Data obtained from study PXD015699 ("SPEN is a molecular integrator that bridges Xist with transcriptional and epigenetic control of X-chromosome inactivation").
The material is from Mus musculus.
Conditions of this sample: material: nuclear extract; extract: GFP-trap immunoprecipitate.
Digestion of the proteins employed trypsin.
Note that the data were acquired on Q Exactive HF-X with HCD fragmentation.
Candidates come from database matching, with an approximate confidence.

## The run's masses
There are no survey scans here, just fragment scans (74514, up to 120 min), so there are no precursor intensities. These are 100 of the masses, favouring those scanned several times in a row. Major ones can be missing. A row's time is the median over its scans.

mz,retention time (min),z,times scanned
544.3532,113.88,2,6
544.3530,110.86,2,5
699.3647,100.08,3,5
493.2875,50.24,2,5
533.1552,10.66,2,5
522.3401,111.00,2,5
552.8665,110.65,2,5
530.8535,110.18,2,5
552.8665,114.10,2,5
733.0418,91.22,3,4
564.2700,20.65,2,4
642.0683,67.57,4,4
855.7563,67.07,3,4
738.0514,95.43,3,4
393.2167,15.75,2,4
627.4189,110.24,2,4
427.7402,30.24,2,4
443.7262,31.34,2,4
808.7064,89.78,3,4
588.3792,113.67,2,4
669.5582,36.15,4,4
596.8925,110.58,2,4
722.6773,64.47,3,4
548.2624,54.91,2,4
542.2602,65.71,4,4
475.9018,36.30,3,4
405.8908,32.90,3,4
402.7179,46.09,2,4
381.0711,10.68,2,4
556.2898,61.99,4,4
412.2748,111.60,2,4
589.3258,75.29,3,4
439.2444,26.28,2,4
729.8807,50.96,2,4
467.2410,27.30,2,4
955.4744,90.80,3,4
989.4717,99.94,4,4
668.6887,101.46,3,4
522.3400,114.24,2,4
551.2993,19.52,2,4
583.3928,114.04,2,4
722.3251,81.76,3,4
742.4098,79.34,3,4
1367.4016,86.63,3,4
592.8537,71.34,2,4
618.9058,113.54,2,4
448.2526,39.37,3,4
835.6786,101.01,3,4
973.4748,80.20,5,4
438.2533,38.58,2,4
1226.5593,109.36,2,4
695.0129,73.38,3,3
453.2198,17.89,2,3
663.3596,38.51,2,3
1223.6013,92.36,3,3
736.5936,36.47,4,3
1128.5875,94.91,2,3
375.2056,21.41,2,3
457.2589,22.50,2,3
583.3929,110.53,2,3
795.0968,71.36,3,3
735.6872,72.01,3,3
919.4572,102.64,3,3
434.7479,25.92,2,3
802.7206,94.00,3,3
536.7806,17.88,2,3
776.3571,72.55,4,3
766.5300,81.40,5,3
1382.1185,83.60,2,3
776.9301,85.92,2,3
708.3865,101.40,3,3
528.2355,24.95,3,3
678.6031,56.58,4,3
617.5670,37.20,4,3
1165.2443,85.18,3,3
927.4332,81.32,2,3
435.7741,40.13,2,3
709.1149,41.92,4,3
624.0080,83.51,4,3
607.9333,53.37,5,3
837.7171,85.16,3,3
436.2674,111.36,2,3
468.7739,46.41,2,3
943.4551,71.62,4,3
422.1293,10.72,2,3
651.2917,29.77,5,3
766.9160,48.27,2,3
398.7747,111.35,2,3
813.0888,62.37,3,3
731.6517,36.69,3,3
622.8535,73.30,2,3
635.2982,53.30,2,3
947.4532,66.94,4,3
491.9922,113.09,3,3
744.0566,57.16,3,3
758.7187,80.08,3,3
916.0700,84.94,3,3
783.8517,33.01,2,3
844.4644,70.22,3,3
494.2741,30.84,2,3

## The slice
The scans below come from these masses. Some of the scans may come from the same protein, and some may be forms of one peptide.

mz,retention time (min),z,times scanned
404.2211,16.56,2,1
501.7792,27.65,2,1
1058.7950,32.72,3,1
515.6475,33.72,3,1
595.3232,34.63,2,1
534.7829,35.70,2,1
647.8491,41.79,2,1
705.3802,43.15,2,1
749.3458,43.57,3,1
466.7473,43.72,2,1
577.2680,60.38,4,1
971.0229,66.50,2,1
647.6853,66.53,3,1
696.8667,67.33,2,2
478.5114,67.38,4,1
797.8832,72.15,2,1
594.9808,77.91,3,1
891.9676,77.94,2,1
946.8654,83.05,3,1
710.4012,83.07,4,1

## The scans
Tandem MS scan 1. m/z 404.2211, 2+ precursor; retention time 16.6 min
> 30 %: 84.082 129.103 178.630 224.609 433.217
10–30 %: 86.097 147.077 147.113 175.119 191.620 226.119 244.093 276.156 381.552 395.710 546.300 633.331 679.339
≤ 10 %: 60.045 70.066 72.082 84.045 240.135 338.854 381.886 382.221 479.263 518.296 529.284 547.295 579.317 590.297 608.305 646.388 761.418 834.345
Interpretation: KAEAFNK 90%
Assignments:
- 84.045: imm(E-H2O)
- 84.082: imm(K-NH3)
- 129.103: y1-H2O
- 147.113: y1
- 240.135: y4++
- 395.710: parent-NH3++
- 479.263: y4
- 590.297: y5-H2O
- 608.305: y5
- 679.339: y6

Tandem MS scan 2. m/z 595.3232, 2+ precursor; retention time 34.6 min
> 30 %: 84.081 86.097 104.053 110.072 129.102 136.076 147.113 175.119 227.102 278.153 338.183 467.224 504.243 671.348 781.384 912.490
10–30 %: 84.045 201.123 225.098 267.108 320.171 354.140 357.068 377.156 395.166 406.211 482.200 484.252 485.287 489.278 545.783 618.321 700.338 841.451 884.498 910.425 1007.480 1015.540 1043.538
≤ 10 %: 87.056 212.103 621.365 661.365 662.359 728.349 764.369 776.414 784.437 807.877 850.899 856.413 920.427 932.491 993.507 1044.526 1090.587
Interpretation: TRGLQDLGAMK 99%
Assignments:
- 84.045: imm(Q-NH3)
- 84.081: imm(K-NH3)
- 86.097: imm(L/I)
- 104.053: imm(M)
- 129.102: y1-H2O
- 147.113: y1
- 278.153: y2
- 406.211: y4
- 671.348: b6
- 784.437: b7
- 841.451: b8
- 884.498: a9
- 912.490: b9
- 932.491: y9
- 1015.540: a10
- 1043.538: b10
Probable second peptide in the scan: LAPEYEAAATR (2+, m/z 596.30): y1 175.119, y5 489.278, y6 618.321, y7 781.384, y8 910.425, y9 1007.480

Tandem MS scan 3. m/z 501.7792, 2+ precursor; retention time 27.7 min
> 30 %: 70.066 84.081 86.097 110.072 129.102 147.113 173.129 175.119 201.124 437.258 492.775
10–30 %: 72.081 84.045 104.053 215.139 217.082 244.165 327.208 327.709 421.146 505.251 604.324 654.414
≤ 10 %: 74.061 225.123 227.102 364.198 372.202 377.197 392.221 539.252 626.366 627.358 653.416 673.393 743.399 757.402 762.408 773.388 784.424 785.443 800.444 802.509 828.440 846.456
Interpretation: ELRVQMAR 99%
Assignments:
- 72.081: imm(V)
- 84.045: imm(E-H2O)
- 86.097: imm(L/I)
- 104.053: imm(M)
- 175.119: y1
- 215.139: a2
- 225.123: b2-H2O
- 372.202: y6-NH3++
- 377.197: y3
- 437.258: y7++
- 492.775: parent-H2O++
- 505.251: y4
- 604.324: y5
- 626.366: b5
- 743.399: y6-NH3
- 757.402: b6
- 800.444: a7
- 828.440: b7

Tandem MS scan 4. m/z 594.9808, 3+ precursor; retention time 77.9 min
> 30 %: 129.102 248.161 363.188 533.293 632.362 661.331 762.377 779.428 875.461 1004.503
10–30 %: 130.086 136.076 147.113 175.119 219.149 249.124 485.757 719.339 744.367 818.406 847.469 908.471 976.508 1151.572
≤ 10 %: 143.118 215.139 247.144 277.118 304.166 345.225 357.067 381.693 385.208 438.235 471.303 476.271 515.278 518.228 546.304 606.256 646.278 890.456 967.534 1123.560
Interpretation: LRFEDTLEFVGIDTK 99%
Assignments:
- 129.102: y1-H2O
- 130.086: y1-NH3
- 147.113: y1
- 215.139: int TL
- 219.149: int FV-CO
- 247.144: int FV
- 248.161: y2
- 249.124: int FE-CO
- 277.118: int FE
- 304.166: int FVG
- 363.188: y3
- 381.693: b6++
- 385.208: int VGID
- 438.235: b7++
- 476.271: y4
- 515.278: y5-H2O
- 533.293: y5
- 546.304: b4
- 632.362: y6
- 661.331: b5
- 744.367: b6-H2O
- 762.377: b6
- 779.428: y7
- 847.469: a7
- 875.461: b7
- 890.456: y8-H2O
- 908.471: y8
- 976.508: a8
- 1004.503: b8
- 1151.572: b9

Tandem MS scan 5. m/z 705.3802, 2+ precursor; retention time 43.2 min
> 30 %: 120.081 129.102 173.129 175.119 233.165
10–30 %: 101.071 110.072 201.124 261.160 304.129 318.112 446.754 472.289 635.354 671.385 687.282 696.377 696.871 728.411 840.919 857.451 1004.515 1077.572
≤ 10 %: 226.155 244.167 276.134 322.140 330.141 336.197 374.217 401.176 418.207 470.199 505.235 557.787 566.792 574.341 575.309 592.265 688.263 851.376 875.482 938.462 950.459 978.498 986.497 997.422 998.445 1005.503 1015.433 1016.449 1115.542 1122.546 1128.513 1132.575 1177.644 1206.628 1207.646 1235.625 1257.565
Interpretation: LFQETRYPSLR 99%
Assignments:
- 101.071: imm(Q)
- 120.081: imm(F)
- 175.119: y1
- 233.165: a2
- 261.160: b2
- 276.134: int FQ
- 446.754: y7++
- 472.289: y4
- 566.792: y9-NH3++
- 575.309: y9++
- 635.354: y5
- 696.377: parent-H2O++
- 696.871: parent-NH3++
- 875.482: y7-NH3
- 938.462: b7
- 1004.515: y8-NH3
- 1122.546: b9
- 1132.575: y9-NH3
- 1207.646: a10
- 1235.625: b10
Probable second peptide in the scan: SLSTEDHSSALEEGPSLQAR (3+, m/z 705.34): b2 201.124, y3 374.217, y6 671.385, y7 728.411, y8 857.451, y9 986.497, b10 1015.433, b11 1128.513, b12 1257.565

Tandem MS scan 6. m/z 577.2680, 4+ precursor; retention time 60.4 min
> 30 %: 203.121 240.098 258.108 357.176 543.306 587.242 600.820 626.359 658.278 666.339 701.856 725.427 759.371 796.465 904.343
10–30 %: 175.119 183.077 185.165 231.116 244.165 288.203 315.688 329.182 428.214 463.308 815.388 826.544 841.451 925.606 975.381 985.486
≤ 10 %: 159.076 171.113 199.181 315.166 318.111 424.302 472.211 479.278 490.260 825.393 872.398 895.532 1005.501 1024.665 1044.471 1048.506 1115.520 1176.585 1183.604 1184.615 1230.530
Interpretation: RDAEDAMDAMDGAVLDGRELR 99%
Assignments:
- 171.113: int AV
- 175.119: y1
- 288.203: y2
- 315.688: y5++
- 318.111: int DAM
- 472.211: b4
- 479.278: y8++
- 543.306: y10++
- 587.242: b5
- 600.820: y11++
- 658.278: b6
- 666.339: y12++
- 701.856: y13++
- 759.371: y14++
- 841.451: y7-NH3
- 904.343: b8
- 975.381: b9
- 1183.604: y11-NH3
- 1184.615: y11-NH3 M+1

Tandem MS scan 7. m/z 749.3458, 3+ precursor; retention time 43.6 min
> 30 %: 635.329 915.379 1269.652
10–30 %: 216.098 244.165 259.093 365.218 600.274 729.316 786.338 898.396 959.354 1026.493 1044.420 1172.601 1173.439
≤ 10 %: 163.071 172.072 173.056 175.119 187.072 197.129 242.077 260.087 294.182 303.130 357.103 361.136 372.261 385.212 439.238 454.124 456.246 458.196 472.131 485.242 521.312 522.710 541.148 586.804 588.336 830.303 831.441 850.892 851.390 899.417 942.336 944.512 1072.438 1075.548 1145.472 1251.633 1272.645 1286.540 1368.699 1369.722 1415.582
Interpretation: GDSDNSSSQVPPMLQDTDKPK 99%
Assignments:
- 173.056: b2
- 197.129: int VP
- 216.098: int SQ
- 242.077: b3-H2O
- 244.165: y2
- 260.087: b3
- 294.182: int VPP
- 303.130: int SSQ
- 357.103: b4-H2O
- 372.261: y3
- 439.238: int PPML
- 472.131: b5-NH3
- 586.804: y10++
- 588.336: y5
- 635.329: y11++
- 944.512: y8
- 1075.548: y9
- 1172.601: y10
- 1251.633: y11-H2O
- 1269.652: y11

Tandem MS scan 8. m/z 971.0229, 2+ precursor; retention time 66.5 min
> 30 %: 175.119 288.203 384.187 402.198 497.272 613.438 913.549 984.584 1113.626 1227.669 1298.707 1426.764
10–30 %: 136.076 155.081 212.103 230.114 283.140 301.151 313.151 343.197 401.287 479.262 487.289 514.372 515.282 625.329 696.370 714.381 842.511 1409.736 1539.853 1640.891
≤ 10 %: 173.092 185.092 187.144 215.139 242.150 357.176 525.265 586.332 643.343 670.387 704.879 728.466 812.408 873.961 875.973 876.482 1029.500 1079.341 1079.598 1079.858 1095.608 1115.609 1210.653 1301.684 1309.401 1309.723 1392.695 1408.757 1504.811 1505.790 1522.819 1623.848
Interpretation: ATQTLQANEAANDVLILR 99%
Assignments:
- 155.081: b2-H2O
- 173.092: b2
- 175.119: y1
- 187.144: int TL-CO
- 212.103: int TQ-H2O
- 215.139: int TL
- 230.114: int TQ
- 242.150: int LQ
- 283.140: b3-H2O
- 288.203: y2
- 301.151: b3
- 343.197: int QTL
- 384.187: b4-H2O
- 401.287: y3
- 402.198: b4
- 487.289: a5
- 497.272: b5-H2O
- 514.372: y4
- 515.282: b5
- 613.438: y5
- 625.329: b6-H2O
- 643.343: b6
- 696.370: b7-H2O
- 704.879: y13-H2O++
- 714.381: b7
- 728.466: y6
- 842.511: y7
- 875.973: y16-H2O++
- 876.482: y16-H2O++ M+1
- 913.549: y8
- 984.584: y9
- 1095.608: y10-H2O
- 1113.626: y10
- 1210.653: y11-NH3
- 1227.669: y11
- 1298.707: y12
- 1408.757: y13-H2O
- 1409.736: y13-NH3
- 1426.764: y13
- 1522.819: y14-NH3
- 1539.853: y14
- 1640.891: y15

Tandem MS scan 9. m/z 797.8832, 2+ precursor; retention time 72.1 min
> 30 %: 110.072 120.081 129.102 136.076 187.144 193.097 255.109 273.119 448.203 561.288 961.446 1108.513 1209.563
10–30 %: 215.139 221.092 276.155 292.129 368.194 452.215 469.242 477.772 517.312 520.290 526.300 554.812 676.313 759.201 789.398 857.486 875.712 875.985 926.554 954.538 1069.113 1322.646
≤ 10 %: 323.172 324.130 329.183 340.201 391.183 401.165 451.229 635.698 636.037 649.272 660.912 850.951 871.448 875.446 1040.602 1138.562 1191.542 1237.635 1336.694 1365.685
Interpretation: NGTLTFGDLDIGDEK 99%
Assignments:
- 120.081: imm(F)
- 129.102: y1-H2O
- 187.144: int TL-CO
- 215.139: int TL
- 255.109: b3-H2O
- 273.119: b3
- 276.155: y2
- 368.194: b4-H2O
- 391.183: y3
- 401.165: int GDLD
- 448.203: y4
- 469.242: b5-H2O
- 561.288: y5
- 676.313: y6
- 789.398: y7
- 961.446: y9
- 1108.513: y10
- 1191.542: y11-H2O
- 1209.563: y11
- 1322.646: y12

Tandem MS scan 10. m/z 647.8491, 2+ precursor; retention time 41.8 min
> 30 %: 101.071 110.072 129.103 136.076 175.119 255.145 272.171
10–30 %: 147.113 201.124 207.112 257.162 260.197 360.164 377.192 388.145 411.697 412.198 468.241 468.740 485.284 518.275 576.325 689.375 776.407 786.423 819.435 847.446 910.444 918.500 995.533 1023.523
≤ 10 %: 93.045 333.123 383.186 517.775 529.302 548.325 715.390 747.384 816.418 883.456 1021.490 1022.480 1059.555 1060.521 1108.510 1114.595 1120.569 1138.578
Interpretation: YGRVGDVYIPR 99%
Assignments:
- 136.076: imm(Y)
- 175.119: y1
- 255.145: y2-NH3
- 272.171: y2
- 360.164: b3-NH3
- 377.192: b3
- 529.302: y9-NH3++
- 548.325: y4
- 747.384: b7
- 819.435: y7
- 910.444: b8
- 918.500: y8
- 995.533: a9
- 1023.523: b9
- 1114.595: y10-NH3
- 1120.569: b10

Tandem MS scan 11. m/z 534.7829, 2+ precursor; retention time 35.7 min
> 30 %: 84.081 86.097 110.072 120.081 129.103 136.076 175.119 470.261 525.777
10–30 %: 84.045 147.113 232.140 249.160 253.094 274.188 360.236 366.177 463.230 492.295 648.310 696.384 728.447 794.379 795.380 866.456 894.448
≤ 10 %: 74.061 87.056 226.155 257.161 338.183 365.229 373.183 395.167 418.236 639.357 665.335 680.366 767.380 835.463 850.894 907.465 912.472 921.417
Interpretation: ESRGFAFVR 99%
Assignments:
- 84.045: imm(E-H2O)
- 120.081: imm(F)
- 175.119: y1
- 257.161: y2-NH3
- 274.188: y2
- 373.183: b3
- 418.236: y7-NH3++
- 470.261: y8++
- 492.295: y4
- 525.777: parent-H2O++
- 639.357: y5
- 648.310: b6
- 696.384: y6
- 767.380: a7
- 795.380: b7
- 835.463: y7-NH3
- 866.456: a8
- 894.448: b8

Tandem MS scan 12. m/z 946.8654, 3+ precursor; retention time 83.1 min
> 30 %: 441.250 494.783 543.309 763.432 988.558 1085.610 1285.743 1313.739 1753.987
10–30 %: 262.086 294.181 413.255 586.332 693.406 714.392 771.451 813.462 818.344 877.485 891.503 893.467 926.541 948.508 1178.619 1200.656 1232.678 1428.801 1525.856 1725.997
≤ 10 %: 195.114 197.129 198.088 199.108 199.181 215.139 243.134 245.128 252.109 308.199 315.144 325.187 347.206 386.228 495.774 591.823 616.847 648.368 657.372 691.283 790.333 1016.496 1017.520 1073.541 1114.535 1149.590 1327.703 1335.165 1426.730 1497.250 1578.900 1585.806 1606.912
Interpretation: QGPPRPPYPPLLPPVFPPPTPPPQVR 90%
Assignments:
- 195.114: int PP
- 197.129: int PV
- 199.108: int PT
- 245.128: int FP
- 294.181: int PPV
- 308.199: int PPL
- 325.187: int PQV
- 347.206: y6++
- 441.250: int PPVF
- 494.783: y9++
- 543.309: y10++
- 591.823: b11-H2O++
- 616.847: y11++
- 648.368: b12-H2O++
- 657.372: b12++
- 693.406: y6
- 763.432: y14++
- 891.503: y8
- 893.467: b8
- 988.558: y9
- 1085.610: y10
- 1200.656: b11
- 1232.678: y11
- 1285.743: a12
- 1313.739: b12
- 1428.801: y13
- 1525.856: y14
- 1606.912: b15
- 1725.997: a16
- 1753.987: b16

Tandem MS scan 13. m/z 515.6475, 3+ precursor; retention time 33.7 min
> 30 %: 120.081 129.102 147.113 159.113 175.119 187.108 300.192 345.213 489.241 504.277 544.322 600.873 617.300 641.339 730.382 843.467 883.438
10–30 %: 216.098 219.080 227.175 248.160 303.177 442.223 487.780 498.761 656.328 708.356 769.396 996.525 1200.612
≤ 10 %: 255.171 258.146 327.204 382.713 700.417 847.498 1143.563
Interpretation: QRPRPEPLIIPTK 99%
Assignments:
- 129.102: y1-H2O
- 147.113: y1
- 248.160: y2
- 327.204: y3-H2O
- 345.213: y3
- 382.713: b6++
- 487.780: b8++
- 544.322: b9++
Probable second peptide in the scan: MSQGFINQHTVER (3+, m/z 516.25): y1 175.119, b2 219.080, y4 504.277, y5 641.339, y6 769.396, y7 883.438, y8 996.525, y10 1200.612

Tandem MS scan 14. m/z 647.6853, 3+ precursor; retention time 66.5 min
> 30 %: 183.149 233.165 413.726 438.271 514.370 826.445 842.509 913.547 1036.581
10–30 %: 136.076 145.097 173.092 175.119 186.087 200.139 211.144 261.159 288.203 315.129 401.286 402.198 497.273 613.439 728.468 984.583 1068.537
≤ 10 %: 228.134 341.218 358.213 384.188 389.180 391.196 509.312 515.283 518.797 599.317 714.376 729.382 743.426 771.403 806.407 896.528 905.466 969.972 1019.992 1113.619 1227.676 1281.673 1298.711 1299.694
Same neutral mass as scan 8, in a different charge state and at about the same time. The peaks in common include scan 8's y5, y6, y7, y8, y9, y10, y11 and y12.
Interpretation: ATQTLQANEAANDVLILR 99%
Assignments:
- 145.097: a2
- 173.092: b2
- 175.119: y1
- 288.203: y2
- 315.129: int ANE
- 384.188: b4-H2O
- 401.286: y3
- 402.198: b4
- 497.273: b5-H2O
- 514.370: y4
- 515.283: b5
- 613.439: y5
- 714.376: b7
- 728.468: y6
- 842.509: y7
- 896.528: y8-NH3
- 913.547: y8
- 984.583: y9
- 1113.619: y10
- 1227.676: y11
- 1281.673: y12-NH3
- 1298.711: y12

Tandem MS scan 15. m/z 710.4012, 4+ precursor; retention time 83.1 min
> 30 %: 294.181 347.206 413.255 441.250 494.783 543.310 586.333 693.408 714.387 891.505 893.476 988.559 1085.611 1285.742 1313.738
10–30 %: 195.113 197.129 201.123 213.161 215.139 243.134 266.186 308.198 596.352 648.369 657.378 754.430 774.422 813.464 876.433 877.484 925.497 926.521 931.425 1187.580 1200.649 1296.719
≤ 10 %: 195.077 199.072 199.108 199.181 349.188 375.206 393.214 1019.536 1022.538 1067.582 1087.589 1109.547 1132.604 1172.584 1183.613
The same neutral mass as scan 12, at another charge and at about the same time. Recurring here: scan 12's b12++, y6, y6++, y8, y9, y9++, y10 and y10++.
Interpretation: QGPPRPPYPPLLPPVFPPPTPPPQVR 90%
Assignments:
- 195.113: int PP
- 197.129: int PV
- 199.108: int PT
- 294.181: int PPV
- 308.198: int PPL
- 347.206: y6++
- 393.214: int PPPT
- 441.250: int PPVF
- 494.783: y9++
- 543.310: y10++
- 596.352: y5
- 648.369: b12-H2O++
- 657.378: b12++
- 693.408: y6
- 754.430: b14++
- 876.433: b8-NH3
- 891.505: y8
- 988.559: y9
- 1085.611: y10
- 1200.649: b11
- 1285.742: a12
- 1296.719: b12-NH3
- 1313.738: b12

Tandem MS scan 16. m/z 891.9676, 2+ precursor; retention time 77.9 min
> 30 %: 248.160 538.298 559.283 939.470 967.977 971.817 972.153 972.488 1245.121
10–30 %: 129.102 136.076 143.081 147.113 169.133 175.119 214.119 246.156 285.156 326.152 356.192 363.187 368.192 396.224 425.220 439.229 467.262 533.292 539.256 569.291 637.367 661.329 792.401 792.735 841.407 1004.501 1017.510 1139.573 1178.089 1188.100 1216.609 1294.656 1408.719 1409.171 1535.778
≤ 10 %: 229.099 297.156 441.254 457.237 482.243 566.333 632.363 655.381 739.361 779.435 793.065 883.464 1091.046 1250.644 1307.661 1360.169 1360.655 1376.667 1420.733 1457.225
The same neutral mass as scan 4, in a different charge state and at about the same time. Recurring here: scan 4's b5, b8, y1, y2, y3, y5, y6 and y7.
Interpretation: LRFEDTLEFVGIDTK 90%
Assignments:
- 129.102: y1-H2O
- 147.113: y1
- 248.160: y2
- 363.187: y3
- 533.292: y5
- 632.363: y6
- 661.329: b5
- 779.435: y7
- 883.464: parent-NH3++
- 1004.501: b8
- 1250.644: b10
- 1307.661: b11
- 1420.733: b12
- 1535.778: b13
Probable second peptide in the scan: AAAAATVVPPMVGGPPFVGPVGFGPADRGHLDSPEAR (4+, m/z 892.71): b2 143.081, y1 175.119, b3 214.119, y2 246.156, b4 285.156, b5 356.192, b6 457.237, y5 559.283, b8 655.381

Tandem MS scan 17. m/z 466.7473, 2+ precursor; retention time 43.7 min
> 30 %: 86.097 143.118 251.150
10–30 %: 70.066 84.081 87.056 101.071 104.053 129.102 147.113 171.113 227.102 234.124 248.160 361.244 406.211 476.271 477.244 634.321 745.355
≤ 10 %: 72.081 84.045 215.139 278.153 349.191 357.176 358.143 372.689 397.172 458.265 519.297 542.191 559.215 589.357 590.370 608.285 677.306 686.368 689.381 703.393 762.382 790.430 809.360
Compared with scan 2, the neutral mass is about 257.15 Da lighter. The peaks in common include that scan's y1, y2 and y4.
Interpretation: GLQDLGAMK 99%
Assignments:
- 84.045: imm(Q-NH3)
- 84.081: imm(K-NH3)
- 86.097: imm(L/I)
- 101.071: imm(Q)
- 104.053: imm(M)
- 129.102: y1-H2O
- 143.118: a2
- 147.113: y1
- 171.113: b2
- 278.153: y2
- 349.191: y3
- 357.176: int LQD
- 372.689: y7-H2O++
- 397.172: b4-NH3
- 406.211: y4
- 519.297: y5
- 634.321: y6
- 745.355: y7-NH3
- 762.382: y7
Probable second peptide in the scan: LHPEMSNLDLTK (3+, m/z 466.57): y2 248.160, b2 251.150, y3 361.244, y4 476.271, b4 477.244, y5 589.357, b5 608.285, y7 790.430, b7 809.360

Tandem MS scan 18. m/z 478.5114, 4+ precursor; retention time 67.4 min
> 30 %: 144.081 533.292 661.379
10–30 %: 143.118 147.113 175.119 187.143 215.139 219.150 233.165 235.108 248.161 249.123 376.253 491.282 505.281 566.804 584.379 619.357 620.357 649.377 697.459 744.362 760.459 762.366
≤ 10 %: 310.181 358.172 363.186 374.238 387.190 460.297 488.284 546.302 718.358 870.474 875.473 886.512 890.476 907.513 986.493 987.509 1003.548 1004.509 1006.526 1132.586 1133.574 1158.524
Interpretation: no peptide assigned

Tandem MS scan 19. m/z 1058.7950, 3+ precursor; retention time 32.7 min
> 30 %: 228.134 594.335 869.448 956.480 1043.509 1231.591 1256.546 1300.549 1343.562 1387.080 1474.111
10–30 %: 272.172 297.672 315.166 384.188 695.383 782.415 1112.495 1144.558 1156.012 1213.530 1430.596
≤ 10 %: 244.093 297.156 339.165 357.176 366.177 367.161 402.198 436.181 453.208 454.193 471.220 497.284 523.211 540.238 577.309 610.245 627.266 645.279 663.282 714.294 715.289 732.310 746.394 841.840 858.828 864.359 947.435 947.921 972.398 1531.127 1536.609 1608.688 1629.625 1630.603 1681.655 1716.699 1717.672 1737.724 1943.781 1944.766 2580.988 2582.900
Interpretation: LNSSSSSSNSSNEREDFDSTSSSSTPPQPR 99%
Assignments:
- 228.134: b2
- 244.093: int NE
- 272.172: y2
- 297.156: b3-H2O
- 297.672: y5++
- 315.166: b3
- 384.188: b4-H2O
- 402.198: b4
- 471.220: b5-H2O
- 497.284: y4
- 577.309: y5-NH3
- 594.335: y5
- 645.279: b7-H2O
- 695.383: y6
- 732.310: b8-H2O
- 782.415: y7
- 864.359: b9
- 869.448: y8
- 947.435: y17++
- 956.480: y9
- 972.398: b18++
- 1043.509: y10
- 1112.495: y20++
- 1144.558: y11
- 1156.012: y21++
- 1231.591: y12
- 1256.546: y23++
- 1343.562: y25++
- 1387.080: y26++
- 1430.596: y27++
- 1474.111: y28++
- 1531.127: y29++
- 1943.781: b18

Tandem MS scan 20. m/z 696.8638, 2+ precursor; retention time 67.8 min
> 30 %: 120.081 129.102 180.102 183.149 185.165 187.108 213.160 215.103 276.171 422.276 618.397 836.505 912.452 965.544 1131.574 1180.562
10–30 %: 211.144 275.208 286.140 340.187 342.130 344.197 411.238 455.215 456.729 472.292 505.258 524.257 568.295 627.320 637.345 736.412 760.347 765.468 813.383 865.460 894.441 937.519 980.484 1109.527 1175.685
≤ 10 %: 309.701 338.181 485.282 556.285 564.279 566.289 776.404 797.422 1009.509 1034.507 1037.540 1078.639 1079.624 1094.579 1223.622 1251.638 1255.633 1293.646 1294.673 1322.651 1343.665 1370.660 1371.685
Interpretation: VIAEDEVLWYR 99%
Assignments:
- 185.165: a2
- 213.160: b2
- 338.181: y2
- 524.257: y3
- 637.345: y4
- 736.412: y5
- 865.460: y6
- 980.484: y7
- 1109.527: y8
- 1180.562: y9
- 1293.646: y10

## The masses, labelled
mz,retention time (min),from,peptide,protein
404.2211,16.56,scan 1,KAEAFNK,Mideas
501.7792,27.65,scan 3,ELRVQMAR,Srsf2
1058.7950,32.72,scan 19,LNSSSSSSNSSNEREDFDSTSSSSTPPQPR,Cul4b
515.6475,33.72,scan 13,QRPRPEPLIIPTK,Mideas
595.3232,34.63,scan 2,TRGLQDLGAMK,Cul4b
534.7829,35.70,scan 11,ESRGFAFVR,Srsf2
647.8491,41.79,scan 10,YGRVGDVYIPR,Srsf2
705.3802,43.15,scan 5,LFQETRYPSLR,a variant or close relative of Rhox9
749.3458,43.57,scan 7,GDSDNSSSQVPPMLQDTDKPK,Mtdh
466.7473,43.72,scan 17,GLQDLGAMK,Cul4b
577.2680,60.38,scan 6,RDAEDAMDAMDGAVLDGRELR,Srsf2
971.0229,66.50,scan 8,ATQTLQANEAANDVLILR,Mideas
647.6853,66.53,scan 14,ATQTLQANEAANDVLILR,Mideas
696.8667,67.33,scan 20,VIAEDEVLWYR,Fbxw8
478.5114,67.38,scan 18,unlabelled,-
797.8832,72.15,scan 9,NGTLTFGDLDIGDEK,Mideas
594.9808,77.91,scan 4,LRFEDTLEFVGIDTK,Cul4b
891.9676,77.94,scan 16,LRFEDTLEFVGIDTK,Cul4b
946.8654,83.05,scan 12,QGPPRPPYPPLLPPVFPPPTPPPQVR,Cul4b
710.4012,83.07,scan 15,QGPPRPPYPPLLPPVFPPPTPPPQVR,Cul4b

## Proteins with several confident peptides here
- Scans 1, 8, 9, 13 and 14: 4 peptides of Mitotic deacetylase associated SANT domain protein (Mideas, E9Q2I4). These scans cover residues 594-606, 875-889, 962-979 and 1016-1022 of its 1089 residues.
- Scans 2, 4, 12, 15, 16, 17 and 19: 5 peptides of Cullin-4B (Cul4b, A2A432). These scans cover residues 34-59, 61-71, 116-145 and 173-187 of its 970 residues.
- Scans 3, 6, 10 and 11: 4 peptides of Serine/arginine-rich splicing factor 2 (Srsf2, Q62093). These scans cover residues 37-47, 53-61 and 66-91 of its 221 residues.